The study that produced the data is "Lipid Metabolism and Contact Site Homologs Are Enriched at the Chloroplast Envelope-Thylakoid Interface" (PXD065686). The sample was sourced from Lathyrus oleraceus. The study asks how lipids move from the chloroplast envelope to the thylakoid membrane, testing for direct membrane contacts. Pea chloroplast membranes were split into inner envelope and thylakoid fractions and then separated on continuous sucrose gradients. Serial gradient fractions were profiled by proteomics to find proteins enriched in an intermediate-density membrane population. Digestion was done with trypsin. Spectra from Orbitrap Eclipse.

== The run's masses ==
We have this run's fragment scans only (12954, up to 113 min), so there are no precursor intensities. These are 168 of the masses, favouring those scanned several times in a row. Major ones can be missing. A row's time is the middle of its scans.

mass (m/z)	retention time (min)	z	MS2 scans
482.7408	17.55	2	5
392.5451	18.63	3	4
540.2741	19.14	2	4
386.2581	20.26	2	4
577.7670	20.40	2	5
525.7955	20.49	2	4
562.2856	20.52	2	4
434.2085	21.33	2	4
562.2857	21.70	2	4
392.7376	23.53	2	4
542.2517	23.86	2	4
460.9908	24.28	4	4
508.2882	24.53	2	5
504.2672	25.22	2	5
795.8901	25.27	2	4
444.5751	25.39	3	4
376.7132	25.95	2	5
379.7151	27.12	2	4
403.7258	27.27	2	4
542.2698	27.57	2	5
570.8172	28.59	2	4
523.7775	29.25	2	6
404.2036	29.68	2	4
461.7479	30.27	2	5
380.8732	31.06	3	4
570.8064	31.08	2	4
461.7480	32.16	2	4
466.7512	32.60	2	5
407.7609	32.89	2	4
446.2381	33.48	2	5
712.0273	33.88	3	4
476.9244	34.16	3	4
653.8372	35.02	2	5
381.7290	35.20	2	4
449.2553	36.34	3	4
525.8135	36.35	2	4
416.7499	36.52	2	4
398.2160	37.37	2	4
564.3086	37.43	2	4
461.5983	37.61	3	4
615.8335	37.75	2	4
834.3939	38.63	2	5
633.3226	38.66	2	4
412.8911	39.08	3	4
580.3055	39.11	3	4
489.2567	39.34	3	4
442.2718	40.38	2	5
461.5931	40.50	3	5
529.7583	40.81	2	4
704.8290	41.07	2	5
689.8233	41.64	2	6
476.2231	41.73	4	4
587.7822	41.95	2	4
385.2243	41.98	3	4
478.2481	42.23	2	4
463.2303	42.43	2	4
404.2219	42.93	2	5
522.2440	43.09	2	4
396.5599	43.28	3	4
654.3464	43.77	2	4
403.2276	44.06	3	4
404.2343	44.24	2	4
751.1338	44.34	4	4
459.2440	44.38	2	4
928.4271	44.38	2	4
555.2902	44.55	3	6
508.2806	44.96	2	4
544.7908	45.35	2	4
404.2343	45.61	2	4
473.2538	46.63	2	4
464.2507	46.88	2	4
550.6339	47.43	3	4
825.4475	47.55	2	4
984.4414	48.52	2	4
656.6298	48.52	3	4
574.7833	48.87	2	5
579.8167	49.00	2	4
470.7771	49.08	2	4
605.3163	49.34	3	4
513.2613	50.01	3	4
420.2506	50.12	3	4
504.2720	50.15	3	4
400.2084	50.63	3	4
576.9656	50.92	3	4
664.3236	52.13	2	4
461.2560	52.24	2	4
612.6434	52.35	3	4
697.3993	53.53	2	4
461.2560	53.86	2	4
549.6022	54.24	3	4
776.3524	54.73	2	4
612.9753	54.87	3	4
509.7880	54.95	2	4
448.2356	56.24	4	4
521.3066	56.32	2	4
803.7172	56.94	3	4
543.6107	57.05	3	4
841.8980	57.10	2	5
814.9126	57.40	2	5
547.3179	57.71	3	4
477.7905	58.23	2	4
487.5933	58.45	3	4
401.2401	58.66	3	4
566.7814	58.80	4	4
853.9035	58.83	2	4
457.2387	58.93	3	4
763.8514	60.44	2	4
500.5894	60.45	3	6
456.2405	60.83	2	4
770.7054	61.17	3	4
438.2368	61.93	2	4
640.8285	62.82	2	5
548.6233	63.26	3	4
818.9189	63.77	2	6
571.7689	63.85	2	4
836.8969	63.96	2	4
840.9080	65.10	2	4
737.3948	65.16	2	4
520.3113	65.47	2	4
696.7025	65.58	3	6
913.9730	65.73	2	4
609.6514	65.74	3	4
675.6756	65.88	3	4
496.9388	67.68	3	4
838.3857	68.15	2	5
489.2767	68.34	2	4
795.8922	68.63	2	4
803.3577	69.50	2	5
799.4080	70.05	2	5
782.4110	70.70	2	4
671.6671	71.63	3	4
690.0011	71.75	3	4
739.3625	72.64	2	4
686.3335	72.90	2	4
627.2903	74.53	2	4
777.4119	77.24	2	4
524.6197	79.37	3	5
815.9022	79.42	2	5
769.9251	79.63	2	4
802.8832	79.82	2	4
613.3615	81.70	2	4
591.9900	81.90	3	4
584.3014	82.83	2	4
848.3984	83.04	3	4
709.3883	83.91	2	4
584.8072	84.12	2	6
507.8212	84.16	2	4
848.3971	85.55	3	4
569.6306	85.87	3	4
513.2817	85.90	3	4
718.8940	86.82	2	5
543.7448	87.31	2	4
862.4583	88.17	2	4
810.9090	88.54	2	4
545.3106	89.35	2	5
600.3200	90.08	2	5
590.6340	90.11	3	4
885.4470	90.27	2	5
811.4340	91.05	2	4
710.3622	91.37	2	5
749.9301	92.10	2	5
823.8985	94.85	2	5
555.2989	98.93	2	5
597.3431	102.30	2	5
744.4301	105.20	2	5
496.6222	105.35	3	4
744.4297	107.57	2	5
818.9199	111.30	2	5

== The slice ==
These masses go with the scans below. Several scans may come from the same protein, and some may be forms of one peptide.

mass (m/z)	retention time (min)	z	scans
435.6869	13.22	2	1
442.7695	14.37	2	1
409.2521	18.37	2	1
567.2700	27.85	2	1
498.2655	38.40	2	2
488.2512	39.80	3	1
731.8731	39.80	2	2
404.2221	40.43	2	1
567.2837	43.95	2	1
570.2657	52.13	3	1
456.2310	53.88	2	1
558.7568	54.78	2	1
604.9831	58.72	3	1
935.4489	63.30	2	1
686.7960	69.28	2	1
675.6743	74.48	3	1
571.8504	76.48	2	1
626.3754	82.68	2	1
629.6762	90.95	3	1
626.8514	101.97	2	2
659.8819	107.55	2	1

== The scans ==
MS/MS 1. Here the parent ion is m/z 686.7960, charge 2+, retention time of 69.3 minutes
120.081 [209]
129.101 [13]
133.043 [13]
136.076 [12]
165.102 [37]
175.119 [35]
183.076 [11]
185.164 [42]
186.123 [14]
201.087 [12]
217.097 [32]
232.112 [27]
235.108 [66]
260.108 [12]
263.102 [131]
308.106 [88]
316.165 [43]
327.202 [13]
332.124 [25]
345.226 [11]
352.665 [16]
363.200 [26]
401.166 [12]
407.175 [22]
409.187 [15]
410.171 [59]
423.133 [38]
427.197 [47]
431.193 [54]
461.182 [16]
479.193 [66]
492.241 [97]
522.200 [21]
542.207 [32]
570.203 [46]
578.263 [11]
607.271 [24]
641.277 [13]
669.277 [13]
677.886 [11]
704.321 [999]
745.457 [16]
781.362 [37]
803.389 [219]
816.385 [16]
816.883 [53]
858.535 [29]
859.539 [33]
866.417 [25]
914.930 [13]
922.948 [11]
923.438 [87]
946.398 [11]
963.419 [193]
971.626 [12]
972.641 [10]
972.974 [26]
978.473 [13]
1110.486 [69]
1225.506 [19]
Matched peaks:
ion	m/z
y1+	175.12
y3+	363.20
y4+	492.24
y5+	607.27
y6+	704.32
y6++	352.67
y7+	803.39
y8+	963.42
y9+	1110.49
y10+	1225.51
b2+	263.10
b3+	410.17
b4+	570.20
b5+	669.28
y8-NH3+	946.40
a2+	235.11
a4+	542.21
a5+	641.28
internal C(+57.02)V-CO	232.11
internal C(+57.02)V	260.11
internal FC(+57.02)	308.11
internal FC(+57.02)V	407.18
internal DFC(+57.02)	423.13
internal DFC(+57.02)V	522.20
immonium F	120.08
immonium C(cam)	133.04
Peptide matches:
  FDFC(+57.02)VPDETSR, probability 99%
Probable co-eluting peptide: EAEAILLDITRK (2+, m/z 686.40): b2+ 201.09, b4+ 401.17, y6+ 745.46, y7+ 858.54, y8+ 971.63

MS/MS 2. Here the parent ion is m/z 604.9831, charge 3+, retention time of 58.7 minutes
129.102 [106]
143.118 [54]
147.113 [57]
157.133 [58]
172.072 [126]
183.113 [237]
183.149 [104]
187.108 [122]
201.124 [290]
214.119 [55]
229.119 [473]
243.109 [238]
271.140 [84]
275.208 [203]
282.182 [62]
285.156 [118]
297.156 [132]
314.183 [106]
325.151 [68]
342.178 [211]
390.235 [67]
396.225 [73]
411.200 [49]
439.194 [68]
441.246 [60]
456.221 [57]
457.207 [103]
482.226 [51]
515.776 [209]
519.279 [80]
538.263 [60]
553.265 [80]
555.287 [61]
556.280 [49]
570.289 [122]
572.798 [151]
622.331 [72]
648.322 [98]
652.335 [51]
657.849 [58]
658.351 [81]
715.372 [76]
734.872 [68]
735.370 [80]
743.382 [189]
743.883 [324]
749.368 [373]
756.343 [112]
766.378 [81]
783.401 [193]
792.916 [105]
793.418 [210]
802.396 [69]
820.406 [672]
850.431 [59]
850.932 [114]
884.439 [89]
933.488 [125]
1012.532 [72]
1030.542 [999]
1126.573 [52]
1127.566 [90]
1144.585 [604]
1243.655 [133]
Matched peaks:
ion	m/z
y1+	147.11
y2+	275.21
y3+	390.24
y4+	519.28
y5+	648.32
y6+	749.37
y7+	820.41
y8+	933.49
y9+	1030.54
y9++	515.78
y10+	1144.59
y10++	572.80
y11+	1243.66
y11++	622.33
y12++	657.85
y14++	743.38
y15++	792.92
y16++	850.43
b2+	229.12
b6+	570.29
b8+	783.40
y1-H2O+	129.10
y3-NH3++	187.11
y7-H2O+	802.40
y9-H2O+	1012.53
y10-H2O+	1126.57
y10-NH3+	1127.57
y14-NH3++	734.87
b5-NH3+	482.23
b6-NH3+	553.27
b7-NH3+	652.34
b8-NH3+	766.38
a2+	201.12
internal GN	172.07
internal VN	214.12
internal GNA	243.11
internal VGN	271.14
internal PLA	282.18
internal NAV	285.16
internal VGNA	342.18
internal NPLA	396.23
y12++ isotope	658.35
y14-NH3++ isotope	735.37
y14++ isotope	743.88
y16++ isotope	850.93
Peptide matches:
  LDVGNAVNPLATEEDKK, probability 99%

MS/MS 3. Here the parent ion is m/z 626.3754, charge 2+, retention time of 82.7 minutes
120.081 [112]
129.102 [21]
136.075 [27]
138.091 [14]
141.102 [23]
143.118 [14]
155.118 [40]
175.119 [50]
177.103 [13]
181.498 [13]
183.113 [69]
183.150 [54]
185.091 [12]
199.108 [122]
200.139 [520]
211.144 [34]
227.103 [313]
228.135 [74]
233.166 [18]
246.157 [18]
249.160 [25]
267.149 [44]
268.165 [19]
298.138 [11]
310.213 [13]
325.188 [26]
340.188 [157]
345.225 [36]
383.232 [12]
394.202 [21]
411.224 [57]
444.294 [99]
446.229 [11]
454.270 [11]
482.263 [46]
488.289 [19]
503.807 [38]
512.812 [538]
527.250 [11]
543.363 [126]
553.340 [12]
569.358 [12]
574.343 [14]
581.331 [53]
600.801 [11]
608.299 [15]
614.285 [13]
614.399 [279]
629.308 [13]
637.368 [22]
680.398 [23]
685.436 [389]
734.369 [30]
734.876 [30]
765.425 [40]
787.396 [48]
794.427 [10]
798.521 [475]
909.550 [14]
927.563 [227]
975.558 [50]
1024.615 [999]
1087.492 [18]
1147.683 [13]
Matched peaks:
ion	m/z
y1+	175.12
y2+	246.16
y3+	345.23
y4+	444.29
y5+	543.36
y6+	614.40
y7+	685.44
y8+	798.52
y9+	927.56
y10+	1024.62
y10++	512.81
y11++	569.36
b2+	228.14
b3+	325.19
y9-H2O+	909.55
y10-H2O++	503.81
a2+	200.14
internal LP-CO	183.15
internal PE-CO	199.11
internal LP	211.14
internal PE	227.10
internal LPE	340.19
internal PELA	411.22
internal PELAA	482.26
internal PELAAV	581.33
Peptide matches:
  NLPELAAVVVAR, probability 99%

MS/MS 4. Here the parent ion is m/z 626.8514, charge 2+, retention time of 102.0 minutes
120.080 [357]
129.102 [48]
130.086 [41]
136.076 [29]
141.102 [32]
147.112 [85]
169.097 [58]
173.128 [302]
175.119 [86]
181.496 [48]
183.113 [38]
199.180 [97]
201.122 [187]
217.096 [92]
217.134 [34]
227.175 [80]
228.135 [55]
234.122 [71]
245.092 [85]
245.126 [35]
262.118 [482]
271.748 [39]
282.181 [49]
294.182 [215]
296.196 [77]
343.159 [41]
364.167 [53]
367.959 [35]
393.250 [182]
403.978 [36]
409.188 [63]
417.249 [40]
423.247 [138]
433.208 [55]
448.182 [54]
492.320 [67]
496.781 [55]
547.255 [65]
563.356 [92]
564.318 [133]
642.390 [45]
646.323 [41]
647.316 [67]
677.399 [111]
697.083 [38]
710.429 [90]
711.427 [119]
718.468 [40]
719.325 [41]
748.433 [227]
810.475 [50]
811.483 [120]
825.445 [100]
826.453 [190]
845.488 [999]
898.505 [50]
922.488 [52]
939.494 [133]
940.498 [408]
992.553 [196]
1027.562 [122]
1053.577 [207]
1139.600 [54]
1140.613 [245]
Matched peaks:
ion	m/z
y1+	147.11
y2+	294.18
y3+	393.25
y4+	492.32
y5+	563.36
y5++	282.18
y6+	710.43
y7+	825.45
y8+	939.49
y10+	1139.60
b2+	201.12
y1-H2O+	129.10
y1-NH3+	130.09
b2-H2O+	183.11
b3-H2O+	296.20
a2+	173.13
internal LND	343.16
internal FAVV	417.25
internal DFAV	433.21
internal NDFA	448.18
immonium F	120.08
Peptide matches:
  LSLNDFAVVFK, probability 99%

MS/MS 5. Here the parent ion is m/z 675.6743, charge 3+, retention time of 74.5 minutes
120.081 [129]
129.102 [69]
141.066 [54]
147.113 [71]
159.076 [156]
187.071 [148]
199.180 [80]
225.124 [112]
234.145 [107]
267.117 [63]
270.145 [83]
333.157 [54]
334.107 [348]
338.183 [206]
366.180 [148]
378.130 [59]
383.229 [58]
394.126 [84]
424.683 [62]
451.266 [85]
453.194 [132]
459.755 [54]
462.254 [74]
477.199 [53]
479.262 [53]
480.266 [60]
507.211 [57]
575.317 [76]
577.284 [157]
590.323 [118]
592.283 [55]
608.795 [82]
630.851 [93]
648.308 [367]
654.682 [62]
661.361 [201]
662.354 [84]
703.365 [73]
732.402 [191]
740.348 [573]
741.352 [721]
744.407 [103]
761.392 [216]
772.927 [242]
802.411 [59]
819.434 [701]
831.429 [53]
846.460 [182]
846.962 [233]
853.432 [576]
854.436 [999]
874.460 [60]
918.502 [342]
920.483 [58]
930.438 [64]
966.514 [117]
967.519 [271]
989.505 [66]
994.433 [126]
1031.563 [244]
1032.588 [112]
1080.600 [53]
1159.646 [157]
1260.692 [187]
Matched peaks: none made
Peptide matches: no reliable match

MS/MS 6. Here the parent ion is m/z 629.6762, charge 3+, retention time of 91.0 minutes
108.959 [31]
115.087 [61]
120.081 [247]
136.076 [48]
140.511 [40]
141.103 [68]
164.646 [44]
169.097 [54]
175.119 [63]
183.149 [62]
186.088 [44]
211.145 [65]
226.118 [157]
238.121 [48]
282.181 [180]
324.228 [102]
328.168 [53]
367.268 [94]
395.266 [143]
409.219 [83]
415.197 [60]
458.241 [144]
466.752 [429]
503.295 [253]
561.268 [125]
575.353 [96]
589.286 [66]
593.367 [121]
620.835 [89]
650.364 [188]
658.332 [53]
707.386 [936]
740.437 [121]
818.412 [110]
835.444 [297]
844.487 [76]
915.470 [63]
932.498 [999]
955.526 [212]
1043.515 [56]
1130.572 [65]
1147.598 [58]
Matched peaks:
ion	m/z
y1+	175.12
y4+	503.30
y5+	650.36
y6+	707.39
y7+	835.44
y8+	932.50
y8++	466.75
y10+	1147.60
b2+	169.10
b3+	282.18
b4+	395.27
b6+	593.37
b7+	740.44
b9+	955.53
y7-NH3+	818.41
y7-H2O++	409.22
y8-NH3+	915.47
y8-NH3++	458.24
b6-H2O+	575.35
a2+	141.10
a4+	367.27
internal PL-CO	183.15
internal QG	186.09
internal PL	211.15
internal QP	226.12
internal PLL	324.23
internal PTFSQ	561.27
immonium F	120.08
Peptide matches:
  APLLPTFSQPQGFSLQR, probability 99%

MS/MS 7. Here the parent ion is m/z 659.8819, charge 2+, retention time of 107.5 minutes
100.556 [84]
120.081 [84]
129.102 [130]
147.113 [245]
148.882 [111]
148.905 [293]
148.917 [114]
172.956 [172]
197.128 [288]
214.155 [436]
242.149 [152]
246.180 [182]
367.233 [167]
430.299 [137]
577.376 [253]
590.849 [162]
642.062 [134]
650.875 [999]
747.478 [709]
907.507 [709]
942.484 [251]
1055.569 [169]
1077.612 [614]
Matched peaks:
ion	m/z
y1+	147.11
y2+	246.18
y4+	430.30
y5+	577.38
y7+	747.48
y8+	907.51
y10+	1077.61
b2+	242.15
y1-H2O+	129.10
b9-H2O+	942.48
b10-H2O+	1055.57
a2+	214.16
precursor-H2O++	650.88
immonium F	120.08
Peptide matches:
  QLGLC(+57.02)GLFALVK, probability 99%

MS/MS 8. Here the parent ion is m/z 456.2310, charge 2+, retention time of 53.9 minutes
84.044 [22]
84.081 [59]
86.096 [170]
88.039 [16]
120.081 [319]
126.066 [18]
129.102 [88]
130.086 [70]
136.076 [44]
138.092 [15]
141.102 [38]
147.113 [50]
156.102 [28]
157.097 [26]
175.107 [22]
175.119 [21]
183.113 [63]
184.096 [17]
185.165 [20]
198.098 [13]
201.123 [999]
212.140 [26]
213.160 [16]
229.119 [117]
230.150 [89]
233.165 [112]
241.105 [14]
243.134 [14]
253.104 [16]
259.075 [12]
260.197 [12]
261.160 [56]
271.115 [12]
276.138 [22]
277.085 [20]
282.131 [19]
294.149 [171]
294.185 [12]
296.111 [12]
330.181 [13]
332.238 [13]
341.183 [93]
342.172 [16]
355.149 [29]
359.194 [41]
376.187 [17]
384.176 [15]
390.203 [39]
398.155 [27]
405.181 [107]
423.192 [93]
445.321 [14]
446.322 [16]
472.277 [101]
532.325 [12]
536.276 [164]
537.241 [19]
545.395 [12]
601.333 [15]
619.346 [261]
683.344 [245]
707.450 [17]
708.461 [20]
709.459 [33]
Matched peaks:
ion	m/z
y1+	147.11
y2+	294.15
y3+	423.19
y4+	536.28
y5+	683.34
y5++	342.17
b2+	229.12
b3+	376.19
y1-H2O+	129.10
y1-NH3+	130.09
y2-CH4SO+	230.15
y2-H2O+	276.14
y3-CH4SO+	359.19
y3-H2O+	405.18
y4-CH4SO+	472.28
y5-CH4SO+	619.35
y6-NH3++	390.20
a1+	88.04
a2+	201.12
internal LF-CO	233.17
internal LE	243.13
internal EM(+15.99)-H2O	259.08
internal LF	261.16
internal EM(+15.99)	277.09
internal FLEM(+15.99)	537.24
immonium E-H2O	84.04
immonium K-NH3	84.08
immonium L/I	86.10
immonium F	120.08
Peptide matches:
  DLFLEM(+15.99)K, probability 99%

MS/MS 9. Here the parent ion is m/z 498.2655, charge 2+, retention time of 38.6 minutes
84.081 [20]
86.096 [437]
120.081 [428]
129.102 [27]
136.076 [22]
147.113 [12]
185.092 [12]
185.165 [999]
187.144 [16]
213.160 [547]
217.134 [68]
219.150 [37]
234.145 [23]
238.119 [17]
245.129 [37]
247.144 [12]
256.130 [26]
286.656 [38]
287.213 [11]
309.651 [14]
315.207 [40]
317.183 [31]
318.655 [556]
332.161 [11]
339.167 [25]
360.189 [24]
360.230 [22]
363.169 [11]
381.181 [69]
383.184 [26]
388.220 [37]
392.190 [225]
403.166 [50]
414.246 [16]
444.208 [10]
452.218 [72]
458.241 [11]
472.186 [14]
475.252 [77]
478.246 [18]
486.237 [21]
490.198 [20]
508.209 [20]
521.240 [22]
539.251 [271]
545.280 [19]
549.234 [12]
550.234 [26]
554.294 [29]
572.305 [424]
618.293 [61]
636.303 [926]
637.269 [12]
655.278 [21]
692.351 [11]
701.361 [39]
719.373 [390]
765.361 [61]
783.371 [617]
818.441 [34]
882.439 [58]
Matched peaks:
ion	m/z
y1+	147.11
y2+	234.15
y3+	381.18
y4+	452.22
y5+	539.25
y6+	636.30
y6++	318.66
y7+	783.37
y7++	392.19
y8+	882.44
b2+	213.16
b3+	360.23
y1-H2O+	129.10
y3-CH4SO+	317.18
y3-H2O+	363.17
y4-CH4SO+	388.22
y5-CH4SO+	475.25
y5-H2O+	521.24
y6-CH4SO+	572.31
y6-H2O+	618.29
y6-CH4SO++	286.66
y6-H2O++	309.65
y7-CH4SO+	719.37
y7-H2O+	765.36
y7-CH4SO++	360.19
y7-H2O++	383.18
y8-CH4SO+	818.44
a2+	185.17
internal PS	185.09
internal FP-CO	217.13
internal VF-CO	219.15
internal PSA-H2O	238.12
internal FP	245.13
internal VF	247.14
internal PSA	256.13
internal FPS	332.16
internal PSAM(+15.99)	403.17
internal PSAM(+15.99)S	490.20
immonium K-NH3	84.08
immonium L/I	86.10
immonium F	120.08
Peptide matches:
  IVFPSAM(+15.99)SK, probability 99%

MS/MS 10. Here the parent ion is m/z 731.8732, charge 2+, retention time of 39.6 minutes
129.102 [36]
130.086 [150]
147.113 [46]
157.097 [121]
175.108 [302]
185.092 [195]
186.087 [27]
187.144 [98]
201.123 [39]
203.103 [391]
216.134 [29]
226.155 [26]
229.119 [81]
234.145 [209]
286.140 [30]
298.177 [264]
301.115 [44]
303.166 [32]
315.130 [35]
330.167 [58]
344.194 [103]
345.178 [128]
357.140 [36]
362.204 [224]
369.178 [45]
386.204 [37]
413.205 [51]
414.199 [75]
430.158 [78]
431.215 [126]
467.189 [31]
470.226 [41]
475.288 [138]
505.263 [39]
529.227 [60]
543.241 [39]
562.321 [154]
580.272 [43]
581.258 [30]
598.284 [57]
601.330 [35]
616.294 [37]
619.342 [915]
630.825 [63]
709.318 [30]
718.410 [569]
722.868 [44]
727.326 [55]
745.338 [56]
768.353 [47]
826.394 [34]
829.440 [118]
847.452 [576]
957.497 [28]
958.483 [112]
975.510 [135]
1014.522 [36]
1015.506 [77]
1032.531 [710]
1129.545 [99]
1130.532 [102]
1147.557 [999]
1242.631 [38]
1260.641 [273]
Matched peaks:
ion	m/z
y1+	147.11
y2+	234.15
y3+	362.20
y4+	475.29
y5+	562.32
y6+	619.34
y7+	718.41
y8+	847.45
y9+	975.51
y10+	1032.53
y11+	1147.56
y12+	1260.64
y12++	630.83
b2+	203.10
b4+	431.22
b6+	616.29
b7+	745.34
y1-H2O+	129.10
y1-NH3+	130.09
y2-H2O+	216.13
y3-H2O+	344.19
y3-NH3+	345.18
y6-H2O+	601.33
y8-H2O+	829.44
y9-H2O+	957.50
y9-NH3+	958.48
y10-H2O+	1014.52
y10-NH3+	1015.51
y11-H2O+	1129.55
y11-NH3+	1130.53
y12-H2O+	1242.63
b2-H2O+	185.09
b3-H2O+	298.18
b4-H2O+	413.21
b5-H2O+	470.23
b6-H2O+	598.28
b7-H2O+	727.33
b8-H2O+	826.39
a2+	175.11
precursor-H2O++	722.87
internal VG	157.10
internal GQ	186.09
internal SI	201.12
internal ID	229.12
internal IDG	286.14
internal DGQ	301.12
internal GQE	315.13
internal TID	330.17
internal GSIQ	386.20
internal IDGQ	414.20
internal DGQE	430.16
Peptide matches:
  TTIDGQEVGSIQSK, probability 99%

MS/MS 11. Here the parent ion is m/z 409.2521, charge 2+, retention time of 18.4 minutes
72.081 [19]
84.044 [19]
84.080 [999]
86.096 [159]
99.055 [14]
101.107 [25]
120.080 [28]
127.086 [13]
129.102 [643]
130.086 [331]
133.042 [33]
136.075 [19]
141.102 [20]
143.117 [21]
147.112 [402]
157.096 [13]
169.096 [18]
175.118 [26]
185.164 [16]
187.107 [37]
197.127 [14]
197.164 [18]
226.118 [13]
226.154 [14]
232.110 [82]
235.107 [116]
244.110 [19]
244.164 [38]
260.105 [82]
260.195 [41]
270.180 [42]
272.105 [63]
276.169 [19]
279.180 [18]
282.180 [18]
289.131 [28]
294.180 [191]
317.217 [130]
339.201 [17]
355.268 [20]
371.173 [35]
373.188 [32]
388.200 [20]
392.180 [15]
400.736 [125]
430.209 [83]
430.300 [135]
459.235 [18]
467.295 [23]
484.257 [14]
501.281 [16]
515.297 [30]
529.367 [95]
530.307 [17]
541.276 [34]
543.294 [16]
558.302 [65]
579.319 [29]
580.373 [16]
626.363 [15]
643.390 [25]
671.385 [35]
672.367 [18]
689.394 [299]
Matched peaks:
ion	m/z
y1+	147.11
y2+	260.20
y3+	317.22
y4+	430.30
y5+	529.37
y6+	689.39
b2+	289.13
b3+	388.20
b4+	501.28
b5+	558.30
b6+	671.39
y1-H2O+	129.10
y1-NH3+	130.09
y6-NH3+	672.37
b2-NH3+	272.11
b3-NH3+	371.17
b4-NH3+	484.26
b5-NH3+	541.28
a1+	101.11
a5+	530.31
a6+	643.39
precursor-NH3++	400.74
internal C(+57.02)V-CO	232.11
internal C(+57.02)V	260.11
internal VLG	270.18
internal C(+57.02)VL	373.19
internal C(+57.02)VLG	430.21
immonium V	72.08
immonium K-NH3	84.08
immonium L/I	86.10
immonium C(cam)	133.04
Peptide matches:
  KC(+57.02)VLGLK, probability 99%

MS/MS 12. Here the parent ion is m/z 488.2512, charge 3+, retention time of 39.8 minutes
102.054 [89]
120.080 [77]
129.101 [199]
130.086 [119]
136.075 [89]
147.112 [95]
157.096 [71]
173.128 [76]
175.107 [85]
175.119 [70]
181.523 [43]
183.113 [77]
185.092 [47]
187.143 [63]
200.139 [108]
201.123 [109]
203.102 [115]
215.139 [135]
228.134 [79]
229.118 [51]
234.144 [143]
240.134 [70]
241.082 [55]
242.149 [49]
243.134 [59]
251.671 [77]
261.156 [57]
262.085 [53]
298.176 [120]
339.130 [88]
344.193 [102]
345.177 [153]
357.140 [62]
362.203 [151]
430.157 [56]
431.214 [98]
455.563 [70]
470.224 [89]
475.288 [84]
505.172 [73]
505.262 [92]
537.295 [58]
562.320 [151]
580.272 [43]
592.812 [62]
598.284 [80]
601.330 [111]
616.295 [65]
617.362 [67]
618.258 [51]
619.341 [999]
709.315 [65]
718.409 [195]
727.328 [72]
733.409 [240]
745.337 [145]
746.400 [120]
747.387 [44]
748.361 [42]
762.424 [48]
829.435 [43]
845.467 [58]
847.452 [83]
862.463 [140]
Same neutral mass as scan 10, at another charge and at about the same time. Recurring here: scan 10's y1+, y2+, y3+, y4+, y5+, y6+, y7+ and y8+.
Matched peaks:
ion	m/z
y1+	147.11
y2+	234.14
y3+	362.20
y4+	475.29
y5+	562.32
y6+	619.34
y7+	718.41
y8+	847.45
b2+	203.10
b4+	431.21
b6+	616.30
b7+	745.34
y1-H2O+	129.10
y1-NH3+	130.09
y3-H2O+	344.19
y3-NH3+	345.18
y6-H2O+	601.33
y8-H2O+	829.44
b2-H2O+	185.09
b3-H2O+	298.18
b5-H2O+	470.22
b6-H2O+	598.28
b7-H2O+	727.33
a2+	175.11
internal VG	157.10
internal SI-CO	173.13
internal SI-H2O	183.11
internal TI-CO	187.14
internal SI	201.12
internal TI	215.14
internal ID	229.12
internal IQ	242.15
internal DGQE	430.16
immonium E	102.05
Peptide matches:
  TTIDGQEVGSIQSK, probability 99%

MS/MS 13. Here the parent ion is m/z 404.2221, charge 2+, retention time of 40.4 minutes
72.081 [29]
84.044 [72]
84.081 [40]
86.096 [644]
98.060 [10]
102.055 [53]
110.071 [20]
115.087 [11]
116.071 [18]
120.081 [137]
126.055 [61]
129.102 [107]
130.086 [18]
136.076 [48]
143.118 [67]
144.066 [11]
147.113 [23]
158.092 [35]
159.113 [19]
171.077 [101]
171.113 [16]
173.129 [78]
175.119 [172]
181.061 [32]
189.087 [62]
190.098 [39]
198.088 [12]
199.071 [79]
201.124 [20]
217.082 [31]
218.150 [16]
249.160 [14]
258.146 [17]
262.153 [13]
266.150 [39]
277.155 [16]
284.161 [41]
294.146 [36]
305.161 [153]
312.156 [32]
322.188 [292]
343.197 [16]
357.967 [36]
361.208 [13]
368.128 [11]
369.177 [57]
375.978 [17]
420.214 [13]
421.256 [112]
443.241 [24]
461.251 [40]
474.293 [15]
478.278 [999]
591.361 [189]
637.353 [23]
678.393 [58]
Matched peaks:
ion	m/z
y1+	175.12
y2+	322.19
y3+	421.26
y4+	478.28
y5+	591.36
y6+	678.39
b2+	217.08
y1-NH3+	158.09
y2-NH3+	305.16
y4-NH3+	461.25
b2-H2O+	199.07
b3-H2O+	312.16
b4-H2O+	369.18
a1+	102.06
a2+	189.09
internal IG-CO	143.12
internal IG	171.11
internal SI-CO	173.13
internal SI	201.12
internal SIG	258.15
immonium V	72.08
immonium E-H2O	84.04
immonium L/I	86.10
immonium F	120.08
Peptide matches:
  ESIGVFR, probability 99%

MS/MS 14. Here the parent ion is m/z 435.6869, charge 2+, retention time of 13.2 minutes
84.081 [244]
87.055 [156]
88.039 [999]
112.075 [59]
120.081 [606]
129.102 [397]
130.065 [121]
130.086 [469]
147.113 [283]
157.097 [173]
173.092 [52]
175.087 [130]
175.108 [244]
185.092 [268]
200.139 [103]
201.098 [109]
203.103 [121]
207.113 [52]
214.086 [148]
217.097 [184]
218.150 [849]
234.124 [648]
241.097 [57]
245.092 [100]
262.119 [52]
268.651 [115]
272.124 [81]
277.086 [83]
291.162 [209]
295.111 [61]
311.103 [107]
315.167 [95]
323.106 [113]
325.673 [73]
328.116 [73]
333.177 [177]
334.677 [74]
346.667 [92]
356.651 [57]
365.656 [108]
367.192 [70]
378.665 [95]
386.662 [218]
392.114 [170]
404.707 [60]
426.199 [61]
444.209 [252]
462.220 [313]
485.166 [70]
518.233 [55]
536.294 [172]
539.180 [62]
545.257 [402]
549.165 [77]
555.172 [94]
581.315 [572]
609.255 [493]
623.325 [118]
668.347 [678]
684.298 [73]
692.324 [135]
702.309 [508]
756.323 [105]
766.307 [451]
Matched peaks:
ion	m/z
y1+	147.11
y2+	218.15
y3+	333.18
y4+	462.22
y5+	609.26
y6+	756.32
y6++	378.67
b2+	262.12
y1-H2O+	129.10
y1-NH3+	130.09
y2-H2O+	200.14
y3-H2O+	315.17
y4-H2O+	444.21
y5-CH4SO+	545.26
y6-CH4SO+	692.32
y6-CH4SO++	346.67
b2-NH3+	245.09
a1+	87.06
a2+	234.12
internal M(+15.99)ED	392.11
internal FM(+15.99)ED	539.18
immonium K-NH3	84.08
immonium D	88.04
immonium F	120.08
Peptide matches:
  NFM(+15.99)EDAK, probability 99%

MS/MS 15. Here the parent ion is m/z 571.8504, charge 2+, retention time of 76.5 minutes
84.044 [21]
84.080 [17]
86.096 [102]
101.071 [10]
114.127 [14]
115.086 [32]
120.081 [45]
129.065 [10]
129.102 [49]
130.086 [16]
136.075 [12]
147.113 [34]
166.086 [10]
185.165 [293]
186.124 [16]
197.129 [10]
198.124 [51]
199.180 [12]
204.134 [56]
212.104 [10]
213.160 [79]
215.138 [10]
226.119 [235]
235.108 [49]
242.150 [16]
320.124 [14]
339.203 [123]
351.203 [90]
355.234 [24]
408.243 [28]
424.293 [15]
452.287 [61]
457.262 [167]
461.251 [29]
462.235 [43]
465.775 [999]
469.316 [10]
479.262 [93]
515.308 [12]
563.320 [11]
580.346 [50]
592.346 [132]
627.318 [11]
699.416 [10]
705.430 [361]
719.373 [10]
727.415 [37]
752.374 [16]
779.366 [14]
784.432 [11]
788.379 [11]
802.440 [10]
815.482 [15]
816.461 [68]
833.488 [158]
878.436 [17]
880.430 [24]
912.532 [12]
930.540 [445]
Matched peaks:
ion	m/z
y1+	147.11
y2+	204.13
y3+	351.20
y4+	479.26
y5+	592.35
y6+	705.43
y7+	833.49
y8+	930.54
y8++	465.78
y9++	515.31
b2+	213.16
y1-H2O+	129.10
y1-NH3+	130.09
y2-H2O+	186.12
y4-H2O+	461.25
y4-NH3+	462.24
y7-NH3+	816.46
y8-NH3++	457.26
a2+	185.17
internal VP	197.13
internal PQ-CO	198.12
internal PQ	226.12
internal QL	242.15
internal PQL	339.20
internal QLI	355.23
internal PQLI	452.29
internal PQLIQ	580.35
internal PQLIQF	727.42
immonium Q-NH3	84.04
immonium K-NH3	84.08
immonium L/I	86.10
immonium Q	101.07
immonium F	120.08
Peptide matches:
  IVPQLIQFGK, probability 99%

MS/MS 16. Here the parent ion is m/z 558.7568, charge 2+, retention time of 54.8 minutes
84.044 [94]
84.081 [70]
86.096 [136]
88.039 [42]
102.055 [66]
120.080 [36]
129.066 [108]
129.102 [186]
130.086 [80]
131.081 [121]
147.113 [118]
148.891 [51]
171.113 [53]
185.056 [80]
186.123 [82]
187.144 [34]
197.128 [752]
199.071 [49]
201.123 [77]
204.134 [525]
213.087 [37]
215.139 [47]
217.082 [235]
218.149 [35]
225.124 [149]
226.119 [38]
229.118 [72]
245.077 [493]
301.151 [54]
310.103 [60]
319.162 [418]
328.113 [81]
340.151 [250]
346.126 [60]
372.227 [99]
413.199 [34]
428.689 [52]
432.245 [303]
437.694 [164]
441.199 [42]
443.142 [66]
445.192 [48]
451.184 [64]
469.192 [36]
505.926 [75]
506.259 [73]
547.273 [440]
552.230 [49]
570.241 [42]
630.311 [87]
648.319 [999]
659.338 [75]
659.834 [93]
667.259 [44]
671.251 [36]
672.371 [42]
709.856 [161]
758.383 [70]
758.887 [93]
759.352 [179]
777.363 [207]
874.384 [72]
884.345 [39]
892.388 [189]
Matched peaks:
ion	m/z
y1+	147.11
y2+	204.13
y3+	319.16
y4+	432.25
y5+	547.27
y6+	648.32
y7+	777.36
y8+	892.39
b2+	225.12
b3+	340.15
b4+	469.19
b5+	570.24
y1-H2O+	129.10
y1-NH3+	130.09
y2-H2O+	186.12
y3-H2O+	301.15
y6-H2O+	630.31
y7-H2O+	759.35
y8-H2O+	874.38
y8-H2O++	437.69
b4-H2O+	451.18
b5-H2O+	552.23
b6-H2O+	667.26
a1+	84.04
a2+	197.13
a4+	441.20
internal TD-H2O	199.07
internal ID-CO	201.12
internal TD	217.08
internal ID	229.12
internal DE	245.08
internal DET-H2O	328.11
internal DET	346.13
internal TDLD	445.19
immonium K-NH3	84.08
immonium L/I	86.10
immonium D	88.04
immonium E	102.06
Peptide matches:
  (-17.03)-QIDETDLDGK, probability 99%

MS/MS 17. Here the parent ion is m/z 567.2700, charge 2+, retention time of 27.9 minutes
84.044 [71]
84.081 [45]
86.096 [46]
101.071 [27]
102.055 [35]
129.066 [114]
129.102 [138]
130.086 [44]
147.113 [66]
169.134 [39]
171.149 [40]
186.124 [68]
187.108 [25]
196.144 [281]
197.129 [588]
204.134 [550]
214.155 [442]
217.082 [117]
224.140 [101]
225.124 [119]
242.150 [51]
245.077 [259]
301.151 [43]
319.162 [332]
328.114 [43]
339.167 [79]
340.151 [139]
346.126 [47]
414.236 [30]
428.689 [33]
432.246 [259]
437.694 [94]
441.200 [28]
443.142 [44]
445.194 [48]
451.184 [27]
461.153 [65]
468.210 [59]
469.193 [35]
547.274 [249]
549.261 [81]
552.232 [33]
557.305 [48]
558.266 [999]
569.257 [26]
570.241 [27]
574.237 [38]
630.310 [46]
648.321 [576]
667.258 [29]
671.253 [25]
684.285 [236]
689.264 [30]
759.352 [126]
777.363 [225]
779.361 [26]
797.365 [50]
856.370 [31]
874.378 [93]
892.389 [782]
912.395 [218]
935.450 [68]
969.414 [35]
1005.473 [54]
Against scan 16, this peptide measures about 17.03 Da heavier. Recurring here: scan 16's y1+, y2+, y3+, y4+, y5+, y6+, y7+ and y8+. Shifted by that mass: that scan's b2+ to 242.15.
Matched peaks:
ion	m/z
y1+	147.11
y2+	204.13
y3+	319.16
y4+	432.25
y5+	547.27
y6+	648.32
y7+	777.36
y8+	892.39
y9+	1005.47
b2+	242.15
y1-H2O+	129.10
y1-NH3+	130.09
y2-H2O+	186.12
y2-NH3+	187.11
y3-H2O+	301.15
y4-H2O+	414.24
y6-H2O+	630.31
y7-H2O+	759.35
y8-H2O+	874.38
y8-H2O++	437.69
b2-H2O+	224.14
b2-NH3+	225.12
b3-H2O+	339.17
b3-NH3+	340.15
b4-H2O+	468.21
b4-NH3+	469.19
b5-H2O+	569.26
b5-NH3+	570.24
b6-H2O+	684.29
b7-H2O+	797.37
b8-H2O+	912.40
b9-H2O+	969.41
a1+	101.07
a2+	214.16
precursor-H2O++	558.27
internal TD	217.08
internal DE	245.08
internal DET-H2O	328.11
internal DET	346.13
internal TDLD	445.19
internal DETD	461.15
immonium E-H2O	84.04
immonium K-NH3	84.08
immonium L/I	86.10
immonium E	102.06
Peptide matches:
  QIDETDLDGK, probability 99%

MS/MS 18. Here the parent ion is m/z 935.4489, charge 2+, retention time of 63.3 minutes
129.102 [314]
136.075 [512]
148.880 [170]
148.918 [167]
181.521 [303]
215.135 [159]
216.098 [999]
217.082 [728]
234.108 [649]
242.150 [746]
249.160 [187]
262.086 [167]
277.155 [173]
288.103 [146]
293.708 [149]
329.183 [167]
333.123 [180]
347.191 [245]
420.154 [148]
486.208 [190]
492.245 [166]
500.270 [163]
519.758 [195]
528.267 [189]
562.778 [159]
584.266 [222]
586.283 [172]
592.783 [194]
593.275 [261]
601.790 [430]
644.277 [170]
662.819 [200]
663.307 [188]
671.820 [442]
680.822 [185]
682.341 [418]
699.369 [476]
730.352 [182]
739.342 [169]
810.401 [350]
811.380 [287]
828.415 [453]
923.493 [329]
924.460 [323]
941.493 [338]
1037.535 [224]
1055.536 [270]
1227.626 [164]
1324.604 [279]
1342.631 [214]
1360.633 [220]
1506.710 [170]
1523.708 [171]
Matched peaks:
ion	m/z
y2+	234.11
y3+	347.19
b5+	586.28
b6+	699.37
b7+	828.42
b8+	941.49
b9+	1055.54
b9++	528.27
b10++	601.79
b12+	1360.63
b12++	680.82
b13+	1523.71
y2-H2O+	216.10
y2-NH3+	217.08
y3-H2O+	329.18
y4-H2O+	492.25
b6-NH3+	682.34
b7-H2O+	810.40
b7-NH3+	811.38
b8-H2O+	923.49
b8-NH3+	924.46
b9-H2O+	1037.54
b9-NH3++	519.76
b10-H2O++	592.78
b10-NH3++	593.28
b12-H2O+	1342.63
b12-H2O++	671.82
internal LQ	242.15
internal YL-CO	249.16
internal NM(+15.99)	262.09
internal YL	277.16
internal NM(+15.99)A	333.12
internal NM(+15.99)AS	420.15
internal KEEI	500.27
immonium Y	136.08
Peptide matches:
  QAKEEIELNM(+15.99)ASYLQS, probability 99%

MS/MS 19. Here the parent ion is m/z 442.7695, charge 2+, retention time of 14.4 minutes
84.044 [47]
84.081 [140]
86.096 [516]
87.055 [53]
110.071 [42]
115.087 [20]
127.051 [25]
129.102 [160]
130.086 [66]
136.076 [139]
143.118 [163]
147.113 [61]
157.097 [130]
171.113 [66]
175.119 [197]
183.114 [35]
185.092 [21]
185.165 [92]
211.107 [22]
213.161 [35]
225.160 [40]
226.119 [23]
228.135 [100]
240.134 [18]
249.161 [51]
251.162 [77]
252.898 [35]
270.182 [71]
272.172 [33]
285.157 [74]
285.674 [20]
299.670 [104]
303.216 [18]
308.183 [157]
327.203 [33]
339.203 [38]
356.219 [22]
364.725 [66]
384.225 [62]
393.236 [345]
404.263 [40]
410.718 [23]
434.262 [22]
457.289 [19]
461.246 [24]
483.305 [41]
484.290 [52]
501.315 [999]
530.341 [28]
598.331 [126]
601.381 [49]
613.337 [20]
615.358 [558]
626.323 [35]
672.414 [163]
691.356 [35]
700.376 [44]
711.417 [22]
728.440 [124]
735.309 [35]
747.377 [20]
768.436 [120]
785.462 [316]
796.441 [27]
Matched peaks:
ion	m/z
y1+	175.12
y2+	303.22
y3+	404.26
y4+	501.32
y4++	251.16
y5+	615.36
y5++	308.18
y6+	728.44
y6++	364.73
y7+	785.46
y7++	393.24
b2+	157.10
b3+	270.18
b4+	384.23
y4-H2O+	483.31
y4-NH3+	484.29
y5-NH3+	598.33
y5-NH3++	299.67
y6-NH3+	711.42
y7-NH3+	768.44
a2+	129.10
internal GL-CO	143.12
internal GL	171.11
internal LN	228.14
internal GLN	285.16
internal PTK	327.20
immonium K-NH3	84.08
immonium L/I	86.10
immonium N	87.06
Peptide matches:
  VGLNPTKR, probability 99%

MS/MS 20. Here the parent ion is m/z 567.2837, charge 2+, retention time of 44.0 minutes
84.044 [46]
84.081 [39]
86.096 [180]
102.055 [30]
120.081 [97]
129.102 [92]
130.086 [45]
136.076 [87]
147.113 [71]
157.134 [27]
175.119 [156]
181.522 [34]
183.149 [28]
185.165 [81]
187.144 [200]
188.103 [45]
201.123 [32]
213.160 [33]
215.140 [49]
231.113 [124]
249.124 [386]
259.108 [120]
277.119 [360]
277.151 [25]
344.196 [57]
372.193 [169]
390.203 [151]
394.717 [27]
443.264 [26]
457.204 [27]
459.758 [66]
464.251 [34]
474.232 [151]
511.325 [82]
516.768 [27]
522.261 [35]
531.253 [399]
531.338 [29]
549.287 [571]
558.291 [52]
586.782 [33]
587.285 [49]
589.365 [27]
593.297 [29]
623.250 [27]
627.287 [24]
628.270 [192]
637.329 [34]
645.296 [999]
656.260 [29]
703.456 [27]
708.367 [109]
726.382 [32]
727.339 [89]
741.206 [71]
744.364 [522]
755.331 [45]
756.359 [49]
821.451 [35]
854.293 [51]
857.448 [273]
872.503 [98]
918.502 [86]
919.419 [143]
Matched peaks:
ion	m/z
y1+	175.12
y4+	474.23
y5+	531.25
y6+	645.30
y7+	744.36
y8+	857.45
b2+	277.12
b3+	390.20
y4-NH3+	457.20
y6-H2O+	627.29
y6-NH3+	628.27
y7-NH3+	727.34
b2-H2O+	259.11
b3-H2O+	372.19
a1+	102.06
a2+	249.12
internal LV-CO	185.17
internal LV	213.16
immonium E-H2O	84.04
immonium L/I	86.10
immonium F	120.08
Peptide matches:
  EFLVNGPSDR, probability 99%

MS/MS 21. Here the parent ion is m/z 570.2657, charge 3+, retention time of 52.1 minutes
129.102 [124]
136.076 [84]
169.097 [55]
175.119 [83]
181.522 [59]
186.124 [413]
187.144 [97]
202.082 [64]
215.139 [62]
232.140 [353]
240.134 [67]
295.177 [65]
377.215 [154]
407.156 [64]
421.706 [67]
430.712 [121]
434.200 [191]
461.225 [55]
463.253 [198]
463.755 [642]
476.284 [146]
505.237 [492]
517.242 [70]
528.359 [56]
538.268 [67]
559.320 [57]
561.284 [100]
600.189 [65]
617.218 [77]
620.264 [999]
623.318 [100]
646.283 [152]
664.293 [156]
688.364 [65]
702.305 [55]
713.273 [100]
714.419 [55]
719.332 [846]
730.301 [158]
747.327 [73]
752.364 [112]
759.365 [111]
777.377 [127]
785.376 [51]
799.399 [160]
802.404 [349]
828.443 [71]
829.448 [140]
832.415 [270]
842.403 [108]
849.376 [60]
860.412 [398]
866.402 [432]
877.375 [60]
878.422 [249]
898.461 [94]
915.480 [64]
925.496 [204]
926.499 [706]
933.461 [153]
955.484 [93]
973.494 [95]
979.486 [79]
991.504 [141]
Matched peaks:
ion	m/z
y1+	175.12
y3+	377.22
y4+	476.28
y5+	623.32
y6+	752.36
y7+	866.40
y8+	979.49
b2+	202.08
b6+	617.22
b7+	730.30
y5-CH4SO+	559.32
y6-CH4SO+	688.36
y7-CH4SO+	802.40
y7-NH3+	849.38
b6-NH3+	600.19
b7-NH3+	713.27
a7+	702.31
Peptide matches:
  SNDADNLINEM(+15.99)VTTR, probability 99%
Probable co-eluting peptide: EKGGYEITIVDASDGR (3+, m/z 570.62): y2+ 232.14, y4+ 434.20, y5+ 505.24, y6+ 620.26, b6+ 664.29, y7+ 719.33, b7+ 777.38, y8+ 832.42, b8+ 878.42, y9+ 933.46

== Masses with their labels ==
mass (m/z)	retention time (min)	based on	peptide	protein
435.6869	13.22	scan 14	NFM(+15.99)EDAK	Embryo defective 1273 (A0A9D5A5A8)
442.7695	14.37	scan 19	VGLNPTKR	Protease Do-like 8 (A0A9D5BG97)
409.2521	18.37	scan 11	KC(+57.02)VLGLK	Chalcone isomerase domain-containing protein (A0A9D4XV48)
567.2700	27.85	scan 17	QIDETDLDGK	superoxide dismutase (A0A9D5A6Q2)
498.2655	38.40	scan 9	IVFPSAM(+15.99)SK	Plastid division regulator MinE (A0A9D5BC48)
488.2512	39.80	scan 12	TTIDGQEVGSIQSK	Chalcone isomerase domain-containing protein (A0A9D4XV48)
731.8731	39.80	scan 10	TTIDGQEVGSIQSK	Chalcone isomerase domain-containing protein (A0A9D4XV48)
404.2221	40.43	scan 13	ESIGVFR	Pentatricopeptide repeat-containing protein (A0A9D5APR3)
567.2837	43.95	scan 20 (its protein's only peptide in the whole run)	EFLVNGPSDR	4-hydroxy-tetrahydrodipicolinate reductase (A0A9D4XFA7) (rests on one peptide)
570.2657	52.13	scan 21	SNDADNLINEM(+15.99)VTTR	Pentatricopeptide repeat-containing protein (A0A9D5APR3)
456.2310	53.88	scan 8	DLFLEM(+15.99)K	Pentatricopeptide repeat-containing protein (A0A9D5APR3)
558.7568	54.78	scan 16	(-17.03)-QIDETDLDGK	superoxide dismutase (A0A9D5A6Q2)
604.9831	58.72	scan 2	LDVGNAVNPLATEEDKK	superoxide dismutase (A0A9D5A6Q2)
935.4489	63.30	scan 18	QAKEEIELNM(+15.99)ASYLQS	Chalcone isomerase domain-containing protein (A0A9D4XV48)
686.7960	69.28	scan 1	FDFC(+57.02)VPDETSR	Plastid division regulator MinE (A0A9D5BC48)
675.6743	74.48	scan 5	unknown	-
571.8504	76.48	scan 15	IVPQLIQFGK	Protease Do-like 8 (A0A9D5BG97)
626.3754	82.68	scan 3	NLPELAAVVVAR	Pentatricopeptide repeat-containing protein (A0A9D5APR3)
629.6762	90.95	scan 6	APLLPTFSQPQGFSLQR	Protein TRIGALACTOSYLDIACYLGLYCEROL 4, chloroplastic (A0A9D5BMH1)
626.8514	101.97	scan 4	LSLNDFAVVFK	Pentatricopeptide repeat-containing protein (A0A9D5APR3)
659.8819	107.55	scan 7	QLGLC(+57.02)GLFALVK	Embryo defective 1273 (A0A9D5A5A8)

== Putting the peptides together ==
- Scans 1 and 9: 2 peptides of Plastid division regulator MinE (KIW84_023729, A0A9D5BC48). These scans cover residues 108-116 and 222-232 of its 233 residues.
- Scans 2, 16 and 17: 2 peptides of superoxide dismutase (KIW84_061360, A0A9D5A6Q2). These scans cover residues 98-107 and 194-210 of its 313 residues.
- Scans 3, 4, 8, 13 and 21: 5 peptides of Pentatricopeptide repeat-containing protein (KIW84_041768, A0A9D5APR3). These scans cover residues 100-110, 332-338, 370-376, 610-624 and 740-751 of its 861 residues.
- Scans 7 and 14: 2 peptides of Embryo defective 1273 (KIW84_060512, A0A9D5A5A8). These scans cover residues 175-186 and 217-223 of its 236 residues.
- Scans 10, 11, 12 and 18: 3 peptides of Chalcone isomerase domain-containing protein (KIW84_032202, A0A9D4XV48). These scans cover residues 108-114, 234-247 and 266-281 of its 281 residues.
- Scans 15 and 19: 2 peptides of Protease Do-like 8 (KIW84_011892, A0A9D5BG97). These scans cover residues 336-345 and 384-391 of its 452 residues.